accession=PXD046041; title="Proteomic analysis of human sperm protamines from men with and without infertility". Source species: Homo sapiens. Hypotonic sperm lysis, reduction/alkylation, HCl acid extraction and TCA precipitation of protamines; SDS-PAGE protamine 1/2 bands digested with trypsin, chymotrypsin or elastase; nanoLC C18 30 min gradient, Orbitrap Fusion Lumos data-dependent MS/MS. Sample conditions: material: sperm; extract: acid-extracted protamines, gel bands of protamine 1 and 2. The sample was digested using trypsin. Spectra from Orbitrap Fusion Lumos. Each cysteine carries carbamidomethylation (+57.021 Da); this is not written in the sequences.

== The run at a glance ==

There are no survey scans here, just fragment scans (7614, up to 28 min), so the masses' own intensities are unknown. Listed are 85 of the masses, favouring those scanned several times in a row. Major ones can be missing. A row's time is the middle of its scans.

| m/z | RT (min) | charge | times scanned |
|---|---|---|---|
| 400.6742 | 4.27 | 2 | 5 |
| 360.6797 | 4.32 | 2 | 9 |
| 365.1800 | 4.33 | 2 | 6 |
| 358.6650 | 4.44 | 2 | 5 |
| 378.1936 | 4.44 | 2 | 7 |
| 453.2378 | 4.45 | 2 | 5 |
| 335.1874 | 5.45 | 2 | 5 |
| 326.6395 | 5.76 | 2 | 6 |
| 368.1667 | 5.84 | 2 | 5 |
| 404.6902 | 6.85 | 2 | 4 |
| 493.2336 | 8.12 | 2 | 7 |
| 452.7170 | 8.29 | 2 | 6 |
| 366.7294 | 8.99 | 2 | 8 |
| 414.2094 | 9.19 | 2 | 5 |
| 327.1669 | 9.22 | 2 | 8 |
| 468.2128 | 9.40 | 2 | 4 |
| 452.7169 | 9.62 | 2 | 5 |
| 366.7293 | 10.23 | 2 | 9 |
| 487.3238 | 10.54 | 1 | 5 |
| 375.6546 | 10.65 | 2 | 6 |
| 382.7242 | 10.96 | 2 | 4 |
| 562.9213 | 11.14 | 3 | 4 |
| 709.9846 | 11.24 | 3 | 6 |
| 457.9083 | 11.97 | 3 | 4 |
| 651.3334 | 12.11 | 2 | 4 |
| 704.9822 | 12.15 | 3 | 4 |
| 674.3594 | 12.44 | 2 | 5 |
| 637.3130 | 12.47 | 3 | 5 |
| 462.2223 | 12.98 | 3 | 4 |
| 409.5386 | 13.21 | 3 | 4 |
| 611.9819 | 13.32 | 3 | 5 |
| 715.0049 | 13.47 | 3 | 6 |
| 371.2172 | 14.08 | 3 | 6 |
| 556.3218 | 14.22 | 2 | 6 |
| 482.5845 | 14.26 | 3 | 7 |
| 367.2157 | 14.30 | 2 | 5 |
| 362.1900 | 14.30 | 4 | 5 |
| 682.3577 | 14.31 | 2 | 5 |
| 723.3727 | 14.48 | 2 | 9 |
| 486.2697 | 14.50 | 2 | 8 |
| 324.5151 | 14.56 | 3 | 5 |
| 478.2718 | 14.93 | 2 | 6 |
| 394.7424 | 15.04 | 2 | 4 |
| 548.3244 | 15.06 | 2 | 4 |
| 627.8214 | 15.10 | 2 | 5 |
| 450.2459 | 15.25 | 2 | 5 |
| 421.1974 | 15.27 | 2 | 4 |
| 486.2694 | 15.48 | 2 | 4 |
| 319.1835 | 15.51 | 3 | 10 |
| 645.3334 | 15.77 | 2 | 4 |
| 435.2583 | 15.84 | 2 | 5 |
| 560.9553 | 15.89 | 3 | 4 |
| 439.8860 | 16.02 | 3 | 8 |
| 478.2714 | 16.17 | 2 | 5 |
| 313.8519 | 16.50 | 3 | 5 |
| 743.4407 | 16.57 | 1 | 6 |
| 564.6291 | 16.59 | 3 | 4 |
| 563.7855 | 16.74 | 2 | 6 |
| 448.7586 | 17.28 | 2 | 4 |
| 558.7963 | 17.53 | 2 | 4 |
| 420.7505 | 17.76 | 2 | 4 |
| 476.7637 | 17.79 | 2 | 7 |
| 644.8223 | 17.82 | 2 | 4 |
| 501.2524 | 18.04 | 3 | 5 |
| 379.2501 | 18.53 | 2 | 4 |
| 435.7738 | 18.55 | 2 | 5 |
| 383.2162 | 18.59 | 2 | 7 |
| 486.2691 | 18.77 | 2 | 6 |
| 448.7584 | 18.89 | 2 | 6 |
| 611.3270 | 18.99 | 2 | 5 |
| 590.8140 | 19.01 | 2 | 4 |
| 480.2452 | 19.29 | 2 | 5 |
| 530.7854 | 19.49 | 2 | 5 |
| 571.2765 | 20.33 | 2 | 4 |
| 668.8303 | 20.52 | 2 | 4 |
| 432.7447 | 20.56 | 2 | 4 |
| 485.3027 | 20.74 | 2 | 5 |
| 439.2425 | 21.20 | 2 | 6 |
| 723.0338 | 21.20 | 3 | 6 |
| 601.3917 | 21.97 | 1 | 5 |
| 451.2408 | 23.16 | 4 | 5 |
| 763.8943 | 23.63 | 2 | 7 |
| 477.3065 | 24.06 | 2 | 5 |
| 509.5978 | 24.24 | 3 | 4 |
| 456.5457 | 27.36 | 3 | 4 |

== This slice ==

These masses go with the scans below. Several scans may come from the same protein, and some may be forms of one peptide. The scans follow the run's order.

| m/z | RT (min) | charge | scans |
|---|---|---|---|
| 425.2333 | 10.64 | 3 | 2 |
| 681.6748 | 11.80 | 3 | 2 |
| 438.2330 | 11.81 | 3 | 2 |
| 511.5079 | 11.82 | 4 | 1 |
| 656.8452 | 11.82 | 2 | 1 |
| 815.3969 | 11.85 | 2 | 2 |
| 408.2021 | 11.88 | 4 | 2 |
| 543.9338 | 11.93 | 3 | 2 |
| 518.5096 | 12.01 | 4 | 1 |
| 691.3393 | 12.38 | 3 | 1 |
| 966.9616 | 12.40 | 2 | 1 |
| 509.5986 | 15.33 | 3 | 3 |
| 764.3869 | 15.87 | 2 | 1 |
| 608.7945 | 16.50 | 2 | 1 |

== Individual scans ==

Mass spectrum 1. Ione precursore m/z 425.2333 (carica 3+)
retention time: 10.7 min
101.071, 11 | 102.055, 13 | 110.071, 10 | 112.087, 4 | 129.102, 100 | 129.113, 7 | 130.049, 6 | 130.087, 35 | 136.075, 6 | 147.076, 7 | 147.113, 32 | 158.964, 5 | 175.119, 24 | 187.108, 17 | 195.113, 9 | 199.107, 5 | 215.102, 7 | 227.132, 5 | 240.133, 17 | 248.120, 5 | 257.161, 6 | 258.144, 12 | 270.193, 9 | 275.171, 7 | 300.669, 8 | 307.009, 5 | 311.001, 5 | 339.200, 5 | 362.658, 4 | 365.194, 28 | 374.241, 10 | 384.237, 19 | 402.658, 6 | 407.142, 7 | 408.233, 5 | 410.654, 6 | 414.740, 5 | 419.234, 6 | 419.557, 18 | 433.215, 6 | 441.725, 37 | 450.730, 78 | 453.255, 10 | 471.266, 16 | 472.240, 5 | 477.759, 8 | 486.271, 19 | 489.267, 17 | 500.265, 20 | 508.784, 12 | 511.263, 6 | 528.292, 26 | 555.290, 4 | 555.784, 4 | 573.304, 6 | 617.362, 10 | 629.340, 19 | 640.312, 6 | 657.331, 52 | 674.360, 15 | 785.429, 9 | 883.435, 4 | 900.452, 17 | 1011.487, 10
Assignments: 129.10 [y1-H2O]; 450.73 [b8^2+]; 657.33 [b6]; 441.73 [b8-H2O^2+]; 130.09 [y1-NH3]; 147.11 [y1]; 365.19 [y6-NH3^2+]; 528.29 [b5]; 500.27 [b9^2+]; 629.34 [a6]; 384.24 [b3]; 419.56 [precursor-NH3^3+]; 489.27 [y4]; 900.45 [b8]; 187.11 [internal-DV-CO]; 471.27 [b4]; 102.06 [Imm-E]; 258.14 [y2-NH3]; 101.07 [Imm-Q]; 617.36 [y5]; 374.24 [y3]; 453.26 [b4-H2O]; 785.43 [b7]; 270.19 [b2]; 300.67 [y5-NH3^2+]; 215.10 [internal-DV]; 275.17 [y2]; 129.11 [a1]; 257.16 [y2-H2O]; 511.26 [b5-NH3]; 640.31 [b6-NH3]; 419.23 [precursor-H2O^3+]; 472.24 [y4-NH3]; 227.13 [b4-H2O^2+]; 112.09 [Imm-R-NH3]; 883.44 [b8-NH3]; 555.78 [b10-NH3^2+]; 555.29 [b10-H2O^2+]
Top candidate: RLNSGEKDVQK
Probability: 0.99

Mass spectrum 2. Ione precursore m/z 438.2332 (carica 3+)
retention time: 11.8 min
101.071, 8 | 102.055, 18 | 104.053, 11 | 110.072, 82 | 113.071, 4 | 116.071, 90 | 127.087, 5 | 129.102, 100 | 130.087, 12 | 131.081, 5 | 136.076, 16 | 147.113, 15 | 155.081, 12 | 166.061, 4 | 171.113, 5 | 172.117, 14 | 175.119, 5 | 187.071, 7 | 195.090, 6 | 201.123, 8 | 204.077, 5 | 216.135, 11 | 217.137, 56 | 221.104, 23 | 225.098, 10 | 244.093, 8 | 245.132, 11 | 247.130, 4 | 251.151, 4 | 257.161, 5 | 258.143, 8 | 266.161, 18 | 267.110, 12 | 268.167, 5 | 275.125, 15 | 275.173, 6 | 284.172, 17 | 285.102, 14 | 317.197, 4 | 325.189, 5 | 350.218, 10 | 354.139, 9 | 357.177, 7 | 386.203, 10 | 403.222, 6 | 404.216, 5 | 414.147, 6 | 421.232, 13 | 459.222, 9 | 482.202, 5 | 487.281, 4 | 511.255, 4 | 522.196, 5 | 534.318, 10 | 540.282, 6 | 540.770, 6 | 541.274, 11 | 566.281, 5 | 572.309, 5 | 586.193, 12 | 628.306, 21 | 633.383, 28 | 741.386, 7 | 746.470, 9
Assignments: 129.10 [y1-H2O]; 110.07 [Imm-H]; 628.31 [y5]; 102.06 [Imm-E]; 147.11 [y1]; 130.09 [y1-NH3]; 541.27 [y4]; 216.14 [b2]; 386.20 [y3-H2O]; 459.22 [b4]; 354.14 [internal-SHE]; 258.14 [y2-NH3]; 101.07 [Imm-Q]; 357.18 [internal-QDL]; 741.39 [y6]; 540.77 [y9-NH3^2+]; 275.17 [y2]; 540.28 [y9-H2O^2+]; 404.22 [y3]; 482.20 [internal-SHEQ]; 572.31 [b5]; 257.16 [y2-H2O]; 511.26 [b9-NH3^2+]
Top candidate: SKQDLLSHEQK
Probability: 0.99

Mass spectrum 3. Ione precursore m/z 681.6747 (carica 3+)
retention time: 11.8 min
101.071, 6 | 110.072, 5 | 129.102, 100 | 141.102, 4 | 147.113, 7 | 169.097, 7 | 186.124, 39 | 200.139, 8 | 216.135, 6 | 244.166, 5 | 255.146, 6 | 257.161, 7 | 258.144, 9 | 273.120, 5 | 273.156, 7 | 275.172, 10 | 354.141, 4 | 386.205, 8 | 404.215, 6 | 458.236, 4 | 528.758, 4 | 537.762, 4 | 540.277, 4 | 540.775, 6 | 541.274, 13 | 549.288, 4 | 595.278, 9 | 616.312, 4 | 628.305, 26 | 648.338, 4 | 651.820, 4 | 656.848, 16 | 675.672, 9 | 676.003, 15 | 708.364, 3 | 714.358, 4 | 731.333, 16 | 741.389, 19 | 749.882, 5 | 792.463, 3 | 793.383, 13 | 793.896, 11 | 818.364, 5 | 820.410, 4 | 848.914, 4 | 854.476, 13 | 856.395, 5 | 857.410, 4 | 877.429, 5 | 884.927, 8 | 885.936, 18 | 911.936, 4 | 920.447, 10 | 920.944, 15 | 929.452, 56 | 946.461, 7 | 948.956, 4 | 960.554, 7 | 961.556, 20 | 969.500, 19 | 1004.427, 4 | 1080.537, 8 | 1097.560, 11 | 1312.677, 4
Against scan 2, this peptide measures about 730.32 Da heavier. The peaks in common include scan 2's y1, y2, y3, y4, y5 and y6. Moved by the same mass: scan 2's b2 to 946.46 (b10 here).
Assignments: 129.10 [y1-H2O]; 929.45 [y17^2+]; 186.12 [b2]; 628.31 [y5]; 969.50 [y8]; 741.39 [y6]; 885.94 [y16^2+]; 656.85 [y11^2+]; 731.33 [b8]; 676.00 [precursor-NH3^3+]; 920.94 [y17-NH3^2+]; 541.27 [y4]; 854.48 [y7]; 1097.56 [y9]; 275.17 [y2]; 920.45 [y17-H2O^2+]; 675.67 [precursor-H2O^3+]; 595.28 [b12^2+]; 258.14 [y2-NH3]; 1080.54 [y9-NH3]; 884.93 [b17^2+]; 386.21 [y3-H2O]; 169.10 [b2-NH3]; 946.46 [b10]; 147.11 [y1]; 257.16 [y2-H2O]; 273.16 [b3]; 404.22 [y3]; 101.07 [Imm-Q]; 216.14 [internal-KS]; 540.78 [y9-NH3^2+]; 255.15 [b3-H2O]; 273.12 [internal-SGQ]; 110.07 [Imm-H]; 818.36 [b9]; 749.88 [y13^2+]; 877.43 [y16-NH3^2+]; 651.82 [b13^2+]; 848.91 [y15-NH3^2+]; 537.76 [b11^2+]; 948.96 [b18^2+]; 1312.68 [y11]; 820.41 [b16^2+]; 540.28 [y9-H2O^2+]; 549.29 [y9^2+]; 458.24 [b5]; 714.36 [y12^2+]; 648.34 [y11-NH3^2+]; 616.31 [b7]; 528.76 [b11-H2O^2+]; 354.14 [internal-SHE]; 708.36 [b14^2+]
Top candidate: GKSGQSADSKQDLLSHEQK
Probability: 0.99

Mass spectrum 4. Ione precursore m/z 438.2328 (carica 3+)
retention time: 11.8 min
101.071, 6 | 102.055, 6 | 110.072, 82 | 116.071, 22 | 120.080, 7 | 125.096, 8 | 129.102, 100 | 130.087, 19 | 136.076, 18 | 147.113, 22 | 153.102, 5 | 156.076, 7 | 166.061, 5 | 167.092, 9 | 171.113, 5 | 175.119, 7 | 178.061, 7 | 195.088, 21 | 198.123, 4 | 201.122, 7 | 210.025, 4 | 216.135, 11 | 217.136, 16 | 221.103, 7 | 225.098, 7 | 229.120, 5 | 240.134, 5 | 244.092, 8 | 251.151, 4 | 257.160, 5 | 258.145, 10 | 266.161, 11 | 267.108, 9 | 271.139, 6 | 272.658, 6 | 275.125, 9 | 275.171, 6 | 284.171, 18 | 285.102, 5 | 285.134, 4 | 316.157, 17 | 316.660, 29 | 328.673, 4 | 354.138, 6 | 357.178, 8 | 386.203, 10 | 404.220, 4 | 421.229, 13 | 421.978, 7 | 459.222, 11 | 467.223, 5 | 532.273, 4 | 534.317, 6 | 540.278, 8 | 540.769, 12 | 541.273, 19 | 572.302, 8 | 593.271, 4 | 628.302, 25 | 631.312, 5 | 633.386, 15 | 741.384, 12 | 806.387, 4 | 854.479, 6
Same precursor as scan 2 and at about the same time. Shared peaks include that scan's b4, b5, y1, y2, y3, y4, y5 and y6.
Assignments: 129.10 [y1-H2O]; 110.07 [Imm-H]; 628.30 [y5]; 147.11 [y1]; 130.09 [y1-NH3]; 541.27 [y4]; 741.38 [y6]; 540.77 [y9-NH3^2+]; 216.14 [b2]; 459.22 [b4]; 258.15 [y2-NH3]; 386.20 [y3-H2O]; 572.30 [b5]; 357.18 [internal-QDL]; 540.28 [y9-H2O^2+]; 102.06 [Imm-E]; 354.14 [internal-SHE]; 271.14 [y4^2+]; 101.07 [Imm-Q]; 275.17 [y2]; 854.48 [y7]; 257.16 [y2-H2O]; 467.22 [internal-LSHE]; 198.12 [b2-H2O]; 404.22 [y3]
Top candidate: SKQDLLSHEQK
Probability: 0.99

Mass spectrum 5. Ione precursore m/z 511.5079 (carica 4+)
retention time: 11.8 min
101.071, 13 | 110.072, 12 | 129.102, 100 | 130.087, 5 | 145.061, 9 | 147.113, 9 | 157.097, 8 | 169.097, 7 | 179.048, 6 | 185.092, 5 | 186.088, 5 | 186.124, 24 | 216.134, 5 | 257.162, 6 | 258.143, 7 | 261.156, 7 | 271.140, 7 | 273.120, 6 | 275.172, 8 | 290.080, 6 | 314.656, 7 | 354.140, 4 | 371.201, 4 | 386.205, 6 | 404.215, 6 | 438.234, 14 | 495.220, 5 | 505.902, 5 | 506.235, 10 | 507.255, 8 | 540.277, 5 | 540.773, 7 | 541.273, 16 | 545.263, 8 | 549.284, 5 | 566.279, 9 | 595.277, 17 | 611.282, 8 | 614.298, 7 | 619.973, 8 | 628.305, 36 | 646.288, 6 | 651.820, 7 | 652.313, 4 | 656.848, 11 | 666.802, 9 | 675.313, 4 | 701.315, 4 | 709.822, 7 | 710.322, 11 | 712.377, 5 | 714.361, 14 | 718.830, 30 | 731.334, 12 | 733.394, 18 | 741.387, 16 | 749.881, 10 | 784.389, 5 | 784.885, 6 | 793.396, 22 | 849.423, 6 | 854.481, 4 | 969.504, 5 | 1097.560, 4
The same neutral mass as scan 3, in a different charge state and at about the same time. The peaks in common include that scan's y6, y7, y8, y9, y9^2+, y11^2+, y12^2+ and y13^2+.
Assignments: 129.10 [y1-H2O]; 628.31 [y5]; 186.12 [b2]; 793.40 [y14^2+]; 595.28 [b12^2+]; 541.27 [y4]; 741.39 [y6]; 438.23 [y11^3+]; 714.36 [y12^2+]; 101.07 [Imm-Q]; 731.33 [b8]; 110.07 [Imm-H]; 656.85 [y11^2+]; 749.88 [y13^2+]; 147.11 [y1]; 145.06 [internal-SG]; 507.26 [precursor-NH3^4+]; 611.28 [y5-NH3]; 619.97 [y17^3+]; 275.17 [y2]; 314.66 [y5^2+]; 169.10 [b2-NH3]; 271.14 [y4^2+]; 540.77 [y9-NH3^2+]; 258.14 [y2-NH3]; 651.82 [b13^2+]; 386.21 [y3-H2O]; 257.16 [y2-H2O]; 273.12 [internal-SGQ]; 404.22 [y3]; 784.89 [y14-NH3^2+]; 540.28 [y9-H2O^2+]; 216.13 [internal-KS]; 969.50 [y8]; 130.09 [y1-NH3]; 186.09 [internal-GQ]; 784.39 [y14-H2O^2+]; 549.28 [y9^2+]; 854.48 [y7]; 371.20 [y6^2+]; 354.14 [internal-SHE]; 1097.56 [y9]
Top candidate: GKSGQSADSKQDLLSHEQK
Probability: 0.99

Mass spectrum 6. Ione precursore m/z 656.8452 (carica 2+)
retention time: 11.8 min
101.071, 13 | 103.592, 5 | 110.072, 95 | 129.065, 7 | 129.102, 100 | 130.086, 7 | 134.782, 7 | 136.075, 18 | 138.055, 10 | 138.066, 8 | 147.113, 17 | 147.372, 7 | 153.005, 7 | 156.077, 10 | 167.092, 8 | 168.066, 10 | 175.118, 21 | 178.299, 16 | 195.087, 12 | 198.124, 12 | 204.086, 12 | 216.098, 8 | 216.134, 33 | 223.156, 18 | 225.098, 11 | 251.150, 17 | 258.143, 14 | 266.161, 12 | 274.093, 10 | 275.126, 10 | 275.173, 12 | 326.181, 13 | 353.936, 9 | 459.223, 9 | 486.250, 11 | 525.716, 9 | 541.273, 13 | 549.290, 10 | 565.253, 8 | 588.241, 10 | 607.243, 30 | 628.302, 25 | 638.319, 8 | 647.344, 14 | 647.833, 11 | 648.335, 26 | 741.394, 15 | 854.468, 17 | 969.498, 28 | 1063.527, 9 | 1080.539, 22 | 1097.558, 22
The same neutral mass as scan 4, in a different charge state and at about the same time. The peaks in common include scan 4's b2, b4, y1, y2, y4, y5, y6 and y7.
Assignments: 129.10 [y1-H2O]; 110.07 [Imm-H]; 216.13 [b2]; 969.50 [y8]; 648.34 [precursor-NH3^2+]; 628.30 [y5]; 1097.56 [y9]; 1080.54 [y9-NH3]; 854.47 [y7]; 147.11 [y1]; 741.39 [y6]; 258.14 [y2-NH3]; 541.27 [y4]; 101.07 [Imm-Q]; 326.18 [b3-H2O]; 198.12 [b2-H2O]; 275.17 [y2]; 225.10 [internal-SH]; 647.83 [precursor-H2O^2+]; 549.29 [y9^2+]; 459.22 [b4]; 130.09 [y1-NH3]
Top candidate: SKQDLLSHEQK
Probability: 0.99

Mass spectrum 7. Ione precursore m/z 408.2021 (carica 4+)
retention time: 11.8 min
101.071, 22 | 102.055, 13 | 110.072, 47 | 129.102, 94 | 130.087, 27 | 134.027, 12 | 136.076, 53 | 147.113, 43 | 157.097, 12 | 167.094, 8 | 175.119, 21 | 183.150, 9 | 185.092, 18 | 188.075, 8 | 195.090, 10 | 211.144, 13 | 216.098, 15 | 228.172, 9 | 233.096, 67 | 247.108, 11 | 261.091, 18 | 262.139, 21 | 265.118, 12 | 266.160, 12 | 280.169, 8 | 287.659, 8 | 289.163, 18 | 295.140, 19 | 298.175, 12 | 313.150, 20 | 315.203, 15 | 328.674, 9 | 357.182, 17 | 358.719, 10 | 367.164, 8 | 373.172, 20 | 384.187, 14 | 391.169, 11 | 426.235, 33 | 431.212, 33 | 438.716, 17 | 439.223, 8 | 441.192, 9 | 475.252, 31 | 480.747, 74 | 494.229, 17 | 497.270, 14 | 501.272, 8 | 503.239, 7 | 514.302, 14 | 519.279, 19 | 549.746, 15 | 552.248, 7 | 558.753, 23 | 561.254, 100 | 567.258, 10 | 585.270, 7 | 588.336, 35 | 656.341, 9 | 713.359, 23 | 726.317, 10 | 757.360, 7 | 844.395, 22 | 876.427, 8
Assignments: 129.10 [y1-H2O]; 136.08 [Imm-Y]; 110.07 [Imm-H]; 147.11 [y1]; 426.24 [b4]; 130.09 [y1-NH3]; 558.75 [y9-NH3^2+]; 713.36 [y6]; 101.07 [Imm-Q]; 262.14 [y2]; 313.15 [internal-PSQ]; 373.17 [y3-H2O]; 519.28 [y4]; 295.14 [internal-PSQ-H2O]; 494.23 [y8-H2O^2+]; 357.18 [y6^2+]; 438.72 [y7^2+]; 384.19 [internal-PSQA]; 497.27 [b5]; 102.06 [Imm-E]; 211.14 [b2]; 298.18 [b3]; 567.26 [y9^2+]; 183.15 [a2]; 328.67 [y5^2+]; 656.34 [y5]; 876.43 [y7]; 501.27 [y4-H2O]; 280.17 [b3-H2O]; 503.24 [y8^2+]
Top candidate: IPSQAQEYGHKEN[+0.9840]K
Probability: 0.99

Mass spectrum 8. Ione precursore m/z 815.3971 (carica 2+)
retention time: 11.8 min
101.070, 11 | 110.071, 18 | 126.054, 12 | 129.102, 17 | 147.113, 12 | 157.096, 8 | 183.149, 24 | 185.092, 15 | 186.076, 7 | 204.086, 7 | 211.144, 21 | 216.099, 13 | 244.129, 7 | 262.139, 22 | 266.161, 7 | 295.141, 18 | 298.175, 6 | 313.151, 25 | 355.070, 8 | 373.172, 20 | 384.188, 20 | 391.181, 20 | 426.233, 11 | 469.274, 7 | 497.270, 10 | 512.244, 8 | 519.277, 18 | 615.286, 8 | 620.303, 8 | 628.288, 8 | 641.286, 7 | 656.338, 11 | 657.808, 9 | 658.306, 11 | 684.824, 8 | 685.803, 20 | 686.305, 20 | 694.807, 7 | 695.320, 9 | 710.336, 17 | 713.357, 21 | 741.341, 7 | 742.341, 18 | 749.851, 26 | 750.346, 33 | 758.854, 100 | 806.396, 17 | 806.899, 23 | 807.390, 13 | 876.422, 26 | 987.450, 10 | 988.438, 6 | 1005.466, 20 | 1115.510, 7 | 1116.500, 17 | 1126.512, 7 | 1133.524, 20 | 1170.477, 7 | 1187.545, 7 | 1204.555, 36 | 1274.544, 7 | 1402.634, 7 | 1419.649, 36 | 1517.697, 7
The same neutral mass as scan 7, in a different charge state and at about the same time. Shared peaks include that scan's b4, b5, y1, y2, y4, y5, y6 and y7.
Assignments: 758.85 [y13^2+]; 1419.65 [y12]; 1204.56 [y10]; 750.35 [y13-NH3^2+]; 876.42 [y7]; 749.85 [y13-H2O^2+]; 313.15 [internal-PSQ]; 183.15 [a2]; 806.90 [precursor-H2O^2+ isotope]; 262.14 [y2]; 211.14 [b2]; 713.36 [y6]; 373.17 [y3-H2O]; 391.18 [y3]; 1005.47 [y8]; 384.19 [internal-PSQA]; 1133.52 [y9]; 742.34 [b13^2+]; 519.28 [y4]; 110.07 [Imm-H]; 295.14 [internal-PSQ-H2O]; 710.34 [y12^2+]; 1116.50 [y9-NH3]; 806.40 [precursor-H2O^2+]; 129.10 [y1-H2O]; 185.09 [internal-PS]; 216.10 [internal-SQ]; 147.11 [y1]; 101.07 [Imm-Q]; 658.31 [y11-NH3^2+]; 426.23 [b4]; 656.34 [y5]; 987.45 [y8-H2O]; 497.27 [b5]; 657.81 [y11-H2O^2+]; 157.10 [internal-PS-CO]; 684.82 [b12^2+]; 620.30 [b11^2+]; 512.24 [internal-PSQAQ]; 469.27 [a5]; 1115.51 [y9-H2O]; 1187.55 [y10-NH3]; 1402.63 [y12-NH3]; 266.16 [internal-HK]; 641.29 [internal-PSQAQE]; 244.13 [y2-H2O]; 298.18 [b3]; 988.44 [y8-NH3]
Top candidate: IPSQAQEYGHKEN[+0.9840]K
Probability: 0.99

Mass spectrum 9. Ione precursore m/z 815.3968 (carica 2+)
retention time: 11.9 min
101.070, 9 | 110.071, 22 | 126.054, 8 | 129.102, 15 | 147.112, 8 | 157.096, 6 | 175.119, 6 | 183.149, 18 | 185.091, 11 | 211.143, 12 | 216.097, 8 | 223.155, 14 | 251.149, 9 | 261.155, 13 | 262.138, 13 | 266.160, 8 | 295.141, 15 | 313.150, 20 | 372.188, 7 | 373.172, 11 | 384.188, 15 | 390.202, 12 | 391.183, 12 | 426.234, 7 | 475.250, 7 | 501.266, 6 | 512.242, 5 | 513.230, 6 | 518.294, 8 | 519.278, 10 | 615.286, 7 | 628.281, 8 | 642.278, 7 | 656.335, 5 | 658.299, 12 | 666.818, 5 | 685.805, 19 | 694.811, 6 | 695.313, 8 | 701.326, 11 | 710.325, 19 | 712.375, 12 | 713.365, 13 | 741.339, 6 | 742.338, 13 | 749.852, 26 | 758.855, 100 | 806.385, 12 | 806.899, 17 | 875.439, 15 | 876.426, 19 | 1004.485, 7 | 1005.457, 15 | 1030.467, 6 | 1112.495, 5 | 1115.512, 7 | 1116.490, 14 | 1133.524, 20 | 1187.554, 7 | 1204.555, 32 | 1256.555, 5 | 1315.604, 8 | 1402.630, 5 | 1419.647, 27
Same neutral mass as scan 7, in a different charge state and at about the same time. Recurring here: scan 7's b2, b4, y1, y2, y4, y5, y6 and y7.
Assignments: 758.86 [y13^2+]; 1204.56 [y10]; 1419.65 [y12]; 749.85 [y13-H2O^2+]; 110.07 [Imm-H]; 1133.52 [y9]; 313.15 [internal-PSQ]; 710.33 [y12^2+]; 876.43 [y7]; 183.15 [a2]; 806.90 [precursor-NH3^2+]; 129.10 [y1-H2O]; 384.19 [internal-PSQA]; 295.14 [internal-PSQ-H2O]; 1005.46 [y8]; 1116.49 [y9-NH3]; 742.34 [b13^2+]; 262.14 [y2]; 713.37 [y6]; 391.18 [y3]; 211.14 [b2]; 658.30 [y11-NH3^2+]; 806.39 [precursor-H2O^2+]; 373.17 [y3-H2O]; 701.33 [y12-H2O^2+]; 185.09 [internal-PS]; 519.28 [y4]; 101.07 [Imm-Q]; 216.10 [internal-SQ]; 1315.60 [y11-NH3]; 147.11 [y1]; 266.16 [internal-HK]; 1115.51 [y9-H2O]; 426.23 [b4]; 1187.55 [y10-NH3]; 501.27 [y4-H2O]; 157.10 [internal-PS-CO]; 1402.63 [y12-NH3]; 656.34 [y5]; 666.82 [y11^2+]; 512.24 [internal-PSQAQ]
Top candidate: IPSQAQEYGHKEN[+0.9840]K
Probability: 0.75
Next best: IPSQAQ[+0.9840]EYGHKENK (prob. 0.15)
These differ only in where the modification sits.

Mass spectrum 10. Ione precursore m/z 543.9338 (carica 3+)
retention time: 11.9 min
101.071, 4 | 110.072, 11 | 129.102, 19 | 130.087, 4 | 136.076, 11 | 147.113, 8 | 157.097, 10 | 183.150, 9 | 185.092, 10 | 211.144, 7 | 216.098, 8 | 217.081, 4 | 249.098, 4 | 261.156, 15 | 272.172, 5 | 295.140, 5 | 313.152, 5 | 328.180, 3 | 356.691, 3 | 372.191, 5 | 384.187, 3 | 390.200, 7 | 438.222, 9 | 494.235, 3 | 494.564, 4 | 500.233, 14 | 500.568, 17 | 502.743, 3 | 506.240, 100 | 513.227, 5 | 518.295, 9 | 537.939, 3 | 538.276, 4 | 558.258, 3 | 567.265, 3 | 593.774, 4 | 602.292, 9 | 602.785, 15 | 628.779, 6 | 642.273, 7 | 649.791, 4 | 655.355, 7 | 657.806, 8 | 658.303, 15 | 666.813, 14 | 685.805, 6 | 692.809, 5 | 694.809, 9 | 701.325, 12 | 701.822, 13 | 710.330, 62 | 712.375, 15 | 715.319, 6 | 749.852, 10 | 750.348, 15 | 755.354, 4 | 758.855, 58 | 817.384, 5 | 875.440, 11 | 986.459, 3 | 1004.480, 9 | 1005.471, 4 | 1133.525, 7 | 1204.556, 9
Same neutral mass as scan 8, at another charge and at about the same time. A modification may sit on another residue here, which would move the fragments between the two sites. Recurring here: that scan's b2, y1, y9, y10, y12^2+ and y13^2+.
Assignments: 506.24 [y13^3+]; 710.33 [y12^2+]; 758.86 [y13^2+]; 129.10 [y1-H2O]; 261.16 [y2]; 712.38 [y6]; 602.79 [y10^2+]; 658.30 [y11-NH3^2+]; 750.35 [y13-NH3^2+]; 666.81 [y11^2+]; 701.82 [y12-NH3^2+]; 701.33 [y12-H2O^2+]; 875.44 [y7]; 110.07 [Imm-H]; 136.08 [Imm-Y]; 185.09 [internal-PS]; 749.85 [y13-H2O^2+]; 157.10 [internal-PS-CO]; 1004.48 [y8]; 183.15 [a2]; 1204.56 [y10]; 518.30 [y4]; 438.22 [y7^2+]; 657.81 [y11-H2O^2+]; 216.10 [internal-SQ]; 147.11 [y1]; 211.14 [b2]; 390.20 [y3]; 655.36 [y5]; 1133.53 [y9]; 642.27 [internal-PSQAQ[+0.9840]E]; 313.15 [internal-PSQ]; 372.19 [y3-H2O]; 295.14 [internal-PSQ-H2O]; 513.23 [internal-PSQAQ[+0.9840]]; 101.07 [Imm-Q]; 130.09 [y1-NH3]; 755.35 [b7]; 593.77 [y10-H2O^2+]; 494.24 [y8-NH3^2+]; 384.19 [internal-PSQA]; 567.27 [y9^2+]; 558.26 [y9-H2O^2+]; 356.69 [y6^2+]; 502.74 [y8^2+]; 328.18 [y5^2+]
Top candidate: IPSQAQ[+0.9840]EYGHKENK
Probability: 0.99

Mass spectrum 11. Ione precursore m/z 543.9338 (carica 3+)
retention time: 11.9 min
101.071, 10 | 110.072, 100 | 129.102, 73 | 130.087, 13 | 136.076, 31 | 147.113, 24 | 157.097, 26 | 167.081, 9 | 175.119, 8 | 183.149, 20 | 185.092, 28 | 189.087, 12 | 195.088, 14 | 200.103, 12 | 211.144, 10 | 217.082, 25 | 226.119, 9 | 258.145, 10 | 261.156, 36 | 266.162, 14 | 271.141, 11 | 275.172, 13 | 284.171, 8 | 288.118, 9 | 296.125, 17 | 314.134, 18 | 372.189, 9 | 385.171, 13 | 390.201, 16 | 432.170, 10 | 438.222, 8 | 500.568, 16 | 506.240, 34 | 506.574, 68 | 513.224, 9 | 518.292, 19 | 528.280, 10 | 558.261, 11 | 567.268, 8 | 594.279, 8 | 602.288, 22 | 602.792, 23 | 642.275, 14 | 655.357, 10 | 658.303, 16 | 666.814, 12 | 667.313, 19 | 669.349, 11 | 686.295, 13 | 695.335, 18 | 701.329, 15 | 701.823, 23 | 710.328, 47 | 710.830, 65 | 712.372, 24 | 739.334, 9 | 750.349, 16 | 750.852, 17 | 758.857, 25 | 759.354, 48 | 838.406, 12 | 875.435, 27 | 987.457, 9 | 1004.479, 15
Same precursor as scan 10 and at about the same time. Shared peaks include scan 10's y7^2+, y8, y9^2+, y10^2+, y11^2+, y12^2+, y13^2+ and y13^3+.
Assignments: 110.07 [Imm-H]; 129.10 [y1-H2O]; 710.83 [y12^2+ isotope]; 710.33 [y12^2+]; 261.16 [y2]; 506.24 [y13^3+]; 136.08 [Imm-Y]; 185.09 [internal-PS]; 875.44 [y7]; 157.10 [internal-PS-CO]; 758.86 [y13^2+]; 712.37 [y6]; 147.11 [y1]; 602.79 [y10^2+]; 701.82 [y12-NH3^2+]; 183.15 [a2]; 518.29 [y4]; 667.31 [y11^2+ isotope]; 750.85 [y13-NH3^2+ isotope]; 390.20 [y3]; 658.30 [y11-NH3^2+]; 750.35 [y13-NH3^2+]; 701.33 [y12-H2O^2+]; 1004.48 [y8]; 266.16 [internal-HK]; 642.28 [internal-PSQAQ[+0.9840]E]; 195.09 [internal-GH]; 130.09 [y1-NH3]; 666.81 [y11^2+]; 200.10 [internal-QA]; 558.26 [y9-H2O^2+]; 655.36 [y5]; 211.14 [b2]; 258.15 [internal-KE]; 101.07 [Imm-Q]; 372.19 [y3-H2O]; 987.46 [y8-NH3]; 167.08 [internal-PS-H2O]; 567.27 [y9^2+]; 438.22 [y7^2+]; 594.28 [y10-NH3^2+]
Top candidate: IPSQAQ[+0.9840]EYGHKENK
Probability: 0.65
Next best: IPSQ[+0.9840]AQEYGHKENK (prob. 0.30)
These differ only in where the modification sits.

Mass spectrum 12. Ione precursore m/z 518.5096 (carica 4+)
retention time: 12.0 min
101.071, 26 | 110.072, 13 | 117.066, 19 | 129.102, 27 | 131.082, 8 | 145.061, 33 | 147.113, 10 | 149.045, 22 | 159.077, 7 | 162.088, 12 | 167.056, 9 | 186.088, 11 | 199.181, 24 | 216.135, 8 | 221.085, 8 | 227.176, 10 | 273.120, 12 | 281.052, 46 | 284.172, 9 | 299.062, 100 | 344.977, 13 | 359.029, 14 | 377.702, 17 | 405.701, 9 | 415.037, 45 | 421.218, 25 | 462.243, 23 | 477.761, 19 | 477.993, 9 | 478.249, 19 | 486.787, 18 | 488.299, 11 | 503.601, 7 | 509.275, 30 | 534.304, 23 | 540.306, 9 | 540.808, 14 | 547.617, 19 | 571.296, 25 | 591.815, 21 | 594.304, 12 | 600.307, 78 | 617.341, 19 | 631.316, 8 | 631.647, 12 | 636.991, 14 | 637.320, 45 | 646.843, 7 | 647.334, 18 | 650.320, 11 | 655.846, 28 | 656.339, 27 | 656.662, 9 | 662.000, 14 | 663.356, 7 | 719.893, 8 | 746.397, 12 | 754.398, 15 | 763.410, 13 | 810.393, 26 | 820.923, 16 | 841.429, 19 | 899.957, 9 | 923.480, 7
Assignments: 600.31 [y16^3+]; 145.06 [b2]; 509.28 [y13^3+]; 655.85 [y11^2+]; 101.07 [Imm-Q]; 571.30 [y15^3+]; 421.22 [y7^2+]; 199.18 [internal-LL-CO]; 534.30 [y9^2+]; 591.82 [y10^2+]; 117.07 [a2]; 617.34 [y5]; 547.62 [y14^3+]; 841.43 [y7]; 477.76 [y8^2+]; 647.33 [y11-NH3^2+]; 377.70 [y6^2+]; 820.92 [y14^2+]; 754.40 [y6]; 662.00 [y18^3+]; 763.41 [y13^2+]; 110.07 [Imm-H]; 273.12 [b3]; 488.30 [y4]; 650.32 [b13-H2O^2+]; 186.09 [internal-GQ]; 227.18 [internal-LL]; 899.96 [y16^2+]; 719.89 [y12^2+]; 131.08 [internal-SA-CO]; 216.14 [internal-SK]; 159.08 [internal-SA]; 646.84 [y11-H2O^2+]
Top candidate: SGQSADSKQDLLSHEQKGR
Probability: 0.99

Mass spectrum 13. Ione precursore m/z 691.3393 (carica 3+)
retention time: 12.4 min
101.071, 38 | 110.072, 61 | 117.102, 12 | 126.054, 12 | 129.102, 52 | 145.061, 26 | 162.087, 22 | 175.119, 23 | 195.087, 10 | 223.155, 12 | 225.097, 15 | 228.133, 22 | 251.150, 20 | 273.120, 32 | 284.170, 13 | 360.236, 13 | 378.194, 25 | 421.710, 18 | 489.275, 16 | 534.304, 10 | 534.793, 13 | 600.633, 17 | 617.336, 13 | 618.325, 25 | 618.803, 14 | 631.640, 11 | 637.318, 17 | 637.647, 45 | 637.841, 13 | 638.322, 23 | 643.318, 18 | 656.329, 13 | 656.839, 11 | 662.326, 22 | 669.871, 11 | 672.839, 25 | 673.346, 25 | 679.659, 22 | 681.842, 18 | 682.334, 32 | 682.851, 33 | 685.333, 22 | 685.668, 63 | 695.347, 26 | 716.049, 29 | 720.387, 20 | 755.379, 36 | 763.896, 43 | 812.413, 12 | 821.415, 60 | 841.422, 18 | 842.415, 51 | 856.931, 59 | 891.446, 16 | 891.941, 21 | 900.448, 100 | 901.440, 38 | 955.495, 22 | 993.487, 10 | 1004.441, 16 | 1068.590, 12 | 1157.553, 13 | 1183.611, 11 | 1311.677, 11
Relative to scan 12, this peptide measures about 0.99 Da heavier. Shared peaks include that scan's b2 and b3. Moved by the same mass, divided by the ion's charge: that scan's y4 to 489.28, y5 to 618.33, y6 to 755.38, y6^2+ to 378.19, y7 to 842.42.
Assignments: 900.45 [y16^2+]; 685.67 [precursor-NH3^3+]; 110.07 [Imm-H]; 821.42 [y14^2+]; 856.93 [y15^2+]; 842.42 [y7]; 763.90 [y13^2+]; 101.07 [Imm-Q]; 755.38 [y6]; 273.12 [b3]; 145.06 [b2]; 618.33 [y5]; 378.19 [y6^2+]; 175.12 [y1]; 685.33 [precursor-H2O^3+]; 662.33 [y18^3+]; 955.50 [y8]; 891.94 [y16-NH3^2+]; 720.39 [y12^2+]; 643.32 [y17^3+]; 421.71 [y7^2+]; 600.63 [y16^3+]; 891.45 [y16-H2O^2+]; 1004.44 [b10]; 489.28 [y4]; 225.10 [internal-SH]; 534.79 [y9^2+]; 360.24 [y3]; 656.33 [y11^2+]; 1068.59 [y9]; 812.41 [y14-H2O^2+]; 1311.68 [y11]; 1183.61 [y10]
Top candidate: SGQSADSKQDLLSHEQ[+0.9840]KGR
Probability: 0.98

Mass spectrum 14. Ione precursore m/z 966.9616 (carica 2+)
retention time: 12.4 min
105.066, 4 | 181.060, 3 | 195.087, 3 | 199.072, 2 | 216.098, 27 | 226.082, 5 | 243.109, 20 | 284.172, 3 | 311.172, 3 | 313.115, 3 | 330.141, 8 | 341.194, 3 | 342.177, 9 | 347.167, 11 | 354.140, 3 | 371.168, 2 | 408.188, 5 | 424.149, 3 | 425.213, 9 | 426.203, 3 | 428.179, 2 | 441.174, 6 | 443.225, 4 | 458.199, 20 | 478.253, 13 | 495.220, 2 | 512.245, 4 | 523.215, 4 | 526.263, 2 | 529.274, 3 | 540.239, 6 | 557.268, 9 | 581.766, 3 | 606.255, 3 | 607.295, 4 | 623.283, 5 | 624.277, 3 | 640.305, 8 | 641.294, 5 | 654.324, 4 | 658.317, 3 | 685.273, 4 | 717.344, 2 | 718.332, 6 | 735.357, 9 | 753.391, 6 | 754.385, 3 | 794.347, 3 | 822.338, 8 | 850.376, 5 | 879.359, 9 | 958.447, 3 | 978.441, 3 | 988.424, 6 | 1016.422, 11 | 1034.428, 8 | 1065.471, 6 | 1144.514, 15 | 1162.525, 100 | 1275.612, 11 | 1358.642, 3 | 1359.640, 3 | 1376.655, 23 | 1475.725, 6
Assignments: 1162.53 [y10]; 216.10 [b2]; 1376.66 [y12]; 458.20 [b4]; 243.11 [internal-QN]; 1144.51 [y10-H2O]; 478.25 [y4]; 1275.61 [y11]; 735.36 [y6]; 342.18 [internal-NQV]; 557.27 [b5]; 640.31 [b6-H2O]; 330.14 [b3]; 441.17 [b4-NH3]; 540.24 [b5-NH3]; 1065.47 [y9]; 1475.73 [y13]; 718.33 [y6-NH3]; 753.39 [b7-H2O]; 850.38 [y7]; 641.29 [b6-NH3]; 607.30 [y5]; 443.23 [internal-NQVT]; 313.12 [b3-NH3]; 341.19 [y3]; 1359.64 [y12-NH3]; 529.27 [a5]; 284.17 [y2]; 658.32 [b6]; 1358.64 [y12-H2O]; 581.77 [y10^2+]; 958.45 [precursor-NH3^2+]; 195.09 [internal-HG]; 978.44 [y8]; 428.18 [internal-PSQD]; 717.34 [y6-H2O]; 371.17 [internal-QNQ]; 199.07 [b2-NH3]
Top candidate: SQNQVTIPSQDQEHGHK
Probability: 0.99

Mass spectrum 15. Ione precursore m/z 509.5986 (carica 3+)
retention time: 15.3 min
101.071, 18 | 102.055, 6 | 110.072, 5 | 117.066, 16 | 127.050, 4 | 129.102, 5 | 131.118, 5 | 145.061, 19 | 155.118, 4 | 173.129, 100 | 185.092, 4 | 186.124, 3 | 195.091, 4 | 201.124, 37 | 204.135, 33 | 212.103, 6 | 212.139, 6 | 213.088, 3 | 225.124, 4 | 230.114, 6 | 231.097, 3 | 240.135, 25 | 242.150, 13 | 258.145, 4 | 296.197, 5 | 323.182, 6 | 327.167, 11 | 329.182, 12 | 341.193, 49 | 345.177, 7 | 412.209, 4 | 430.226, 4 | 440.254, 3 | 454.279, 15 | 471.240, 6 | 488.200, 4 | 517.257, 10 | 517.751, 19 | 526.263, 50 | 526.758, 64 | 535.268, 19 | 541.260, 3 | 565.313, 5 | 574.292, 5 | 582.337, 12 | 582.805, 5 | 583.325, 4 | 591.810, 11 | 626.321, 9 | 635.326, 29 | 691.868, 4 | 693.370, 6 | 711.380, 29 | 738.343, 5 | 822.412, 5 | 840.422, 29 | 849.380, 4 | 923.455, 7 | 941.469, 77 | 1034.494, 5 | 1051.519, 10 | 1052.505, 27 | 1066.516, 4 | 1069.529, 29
Assignments: 173.13 [internal-SI-CO]; 941.47 [y8]; 526.76 [y9-NH3^2+]; 526.26 [y9-H2O^2+]; 341.19 [y3]; 201.12 [internal-SI]; 204.14 [y2]; 711.38 [y6]; 635.33 [y11^2+]; 1069.53 [y9]; 840.42 [y7]; 1052.51 [y9-NH3]; 240.14 [b3-H2O]; 535.27 [y9^2+]; 145.06 [b2]; 101.07 [Imm-Q]; 117.07 [a2]; 454.28 [y4]; 242.15 [internal-IQ]; 582.34 [y5]; 329.18 [internal-SIQ]; 327.17 [b4-H2O]; 591.81 [y10^2+]; 1051.52 [y9-H2O]; 626.32 [y11-H2O^2+]; 923.46 [y8-H2O]; 345.18 [b4]; 471.24 [y8^2+]; 230.11 [internal-QT]; 693.37 [y6-H2O]; 323.18 [y3-H2O]; 102.06 [Imm-E]; 212.10 [internal-QT-H2O]; 110.07 [Imm-H]; 565.31 [y5-NH3]; 822.41 [y7-H2O]; 129.10 [y1-H2O]; 582.81 [y10-H2O^2+]; 488.20 [internal-QTEE]; 691.87 [y12^2+]; 258.15 [b3]; 127.05 [b2-H2O]; 213.09 [internal-TE-H2O]; 440.25 [b5-H2O]; 186.12 [y2-H2O]; 231.10 [internal-TE]
Top candidate: GSISIQTEEQIHGK
Probability: 0.99

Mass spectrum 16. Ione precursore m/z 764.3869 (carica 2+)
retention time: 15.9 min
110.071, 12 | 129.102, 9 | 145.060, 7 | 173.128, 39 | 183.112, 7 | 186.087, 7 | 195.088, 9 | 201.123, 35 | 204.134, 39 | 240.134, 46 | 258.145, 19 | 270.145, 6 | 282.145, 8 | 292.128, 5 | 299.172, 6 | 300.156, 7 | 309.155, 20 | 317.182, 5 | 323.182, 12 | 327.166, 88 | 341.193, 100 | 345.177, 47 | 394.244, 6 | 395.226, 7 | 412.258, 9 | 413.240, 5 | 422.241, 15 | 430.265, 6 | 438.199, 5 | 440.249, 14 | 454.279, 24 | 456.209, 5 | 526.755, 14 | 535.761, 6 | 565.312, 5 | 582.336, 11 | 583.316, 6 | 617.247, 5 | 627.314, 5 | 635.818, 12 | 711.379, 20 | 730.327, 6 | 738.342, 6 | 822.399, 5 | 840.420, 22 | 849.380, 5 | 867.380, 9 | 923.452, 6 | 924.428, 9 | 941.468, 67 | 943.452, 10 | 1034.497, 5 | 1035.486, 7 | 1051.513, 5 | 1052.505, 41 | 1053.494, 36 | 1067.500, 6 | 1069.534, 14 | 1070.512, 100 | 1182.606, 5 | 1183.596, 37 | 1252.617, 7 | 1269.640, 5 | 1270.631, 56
Compared with scan 15, this peptide measures about 0.99 Da heavier. Shared peaks include scan 15's b4, y2, y3, y4, y5, y6, y7 and y8. Shifted by that mass, divided by the ion's charge: scan 15's y9 to 1070.51, y9^2+ to 535.76, y11^2+ to 635.82.
Assignments: 1070.51 [y9]; 341.19 [y3]; 327.17 [b4-H2O]; 941.47 [y8]; 1270.63 [y11]; 345.18 [b4]; 240.13 [b3-H2O]; 1052.51 [y9-H2O]; 204.13 [y2]; 173.13 [internal-SI-CO]; 1183.60 [y10]; 1053.49 [y9-NH3]; 201.12 [internal-SI]; 454.28 [y4]; 840.42 [y7]; 711.38 [y6]; 258.15 [b3]; 440.25 [b5-H2O]; 526.76 [y9-H2O^2+]; 323.18 [y3-H2O]; 635.82 [y11^2+]; 110.07 [Imm-H]; 582.34 [y5]; 129.10 [y1-H2O]; 195.09 [internal-HG]; 145.06 [b2]; 183.11 [internal-SI-H2O]; 1252.62 [y11-H2O]; 923.45 [y8-H2O]; 535.76 [y9^2+]; 317.18 [a4]; 565.31 [y5-NH3]
Top candidate: GSISIQ[+0.9840]TEEQIHGK
Probability: 0.99

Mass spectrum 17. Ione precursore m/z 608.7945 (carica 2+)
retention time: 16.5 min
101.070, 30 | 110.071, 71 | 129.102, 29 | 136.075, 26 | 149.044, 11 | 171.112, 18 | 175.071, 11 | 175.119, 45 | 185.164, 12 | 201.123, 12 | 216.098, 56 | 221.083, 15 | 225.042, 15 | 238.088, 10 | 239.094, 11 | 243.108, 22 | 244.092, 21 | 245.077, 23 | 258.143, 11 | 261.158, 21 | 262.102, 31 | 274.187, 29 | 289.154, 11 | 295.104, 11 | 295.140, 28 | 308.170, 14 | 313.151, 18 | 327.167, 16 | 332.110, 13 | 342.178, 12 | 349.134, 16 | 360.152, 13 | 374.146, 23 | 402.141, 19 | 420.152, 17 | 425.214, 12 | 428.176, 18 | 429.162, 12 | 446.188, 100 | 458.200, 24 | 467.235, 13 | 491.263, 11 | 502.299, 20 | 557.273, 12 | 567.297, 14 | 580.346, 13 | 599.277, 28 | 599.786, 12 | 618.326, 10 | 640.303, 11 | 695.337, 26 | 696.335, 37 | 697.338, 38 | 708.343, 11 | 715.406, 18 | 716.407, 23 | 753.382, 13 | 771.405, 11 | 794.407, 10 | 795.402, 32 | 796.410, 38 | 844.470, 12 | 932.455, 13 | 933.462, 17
Compared with scan 14, this peptide measures about 716.33 Da lighter. Recurring here: that scan's b2, b4 and b5. Moved by the same mass: that scan's y8 to 262.10 (y2 here), y9 to 349.13 (y3 here), y10 to 446.19 (y4 here).
Assignments: 446.19 [y4]; 216.10 [b2]; 262.10 [y2]; 101.07 [Imm-Q]; 295.14 [internal-PSQ-H2O]; 458.20 [b4]; 245.08 [y2-NH3]; 244.09 [y2-H2O]; 428.18 [y4-H2O]; 313.15 [internal-PSQ]; 349.13 [y3]; 332.11 [y3-NH3]; 753.38 [b7-H2O]; 599.79 [precursor-H2O^2+]; 342.18 [internal-NQV]; 429.16 [y4-NH3]; 557.27 [b5]; 640.30 [b6-H2O]; 771.41 [b7]
Top candidate: SQNQVTIPSQD
Probability: 0.99

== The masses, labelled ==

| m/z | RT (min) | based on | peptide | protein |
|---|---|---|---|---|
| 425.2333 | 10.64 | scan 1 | RLNSGEKDVQK | SEMG2 |
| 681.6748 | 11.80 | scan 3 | GKSGQSADSKQDLLSHEQK | SEMG2 |
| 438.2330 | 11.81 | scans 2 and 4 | SKQDLLSHEQK | SEMG2 |
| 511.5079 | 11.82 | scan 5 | GKSGQSADSKQDLLSHEQK | SEMG2 |
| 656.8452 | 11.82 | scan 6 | SKQDLLSHEQK | SEMG2 |
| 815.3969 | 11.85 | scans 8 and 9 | IPSQAQEYGHKEN[+0.9840]K | SEMG2 |
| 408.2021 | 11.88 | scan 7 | IPSQAQEYGHKEN[+0.9840]K | SEMG2 |
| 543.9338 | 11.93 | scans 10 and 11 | IPSQAQ[+0.9840]EYGHKENK | SEMG2 |
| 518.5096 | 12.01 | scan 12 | SGQSADSKQDLLSHEQKGR | SEMG2 |
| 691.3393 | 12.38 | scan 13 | SGQSADSKQDLLSHEQ[+0.9840]KGR | SEMG2 |
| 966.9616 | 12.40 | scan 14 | SQNQVTIPSQDQEHGHK | SEMG2 |
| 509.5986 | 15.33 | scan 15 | GSISIQTEEQIHGK | SEMG2 |
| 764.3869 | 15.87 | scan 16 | GSISIQ[+0.9840]TEEQIHGK | SEMG2 |
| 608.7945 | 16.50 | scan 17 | SQNQVTIPSQD | SEMG2 |

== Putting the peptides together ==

- Scans 1, 2, 3, 4, 5, 6, 7, 8, 9, 10, 11, 12, 13, 14, 15, 16 and 17: 8 peptides of Semenogelin-2 (SEMG2, Q02383). These scans cover residues 372-385, 392-405, 417-427, 446-462 and 525-545 of its 582 residues.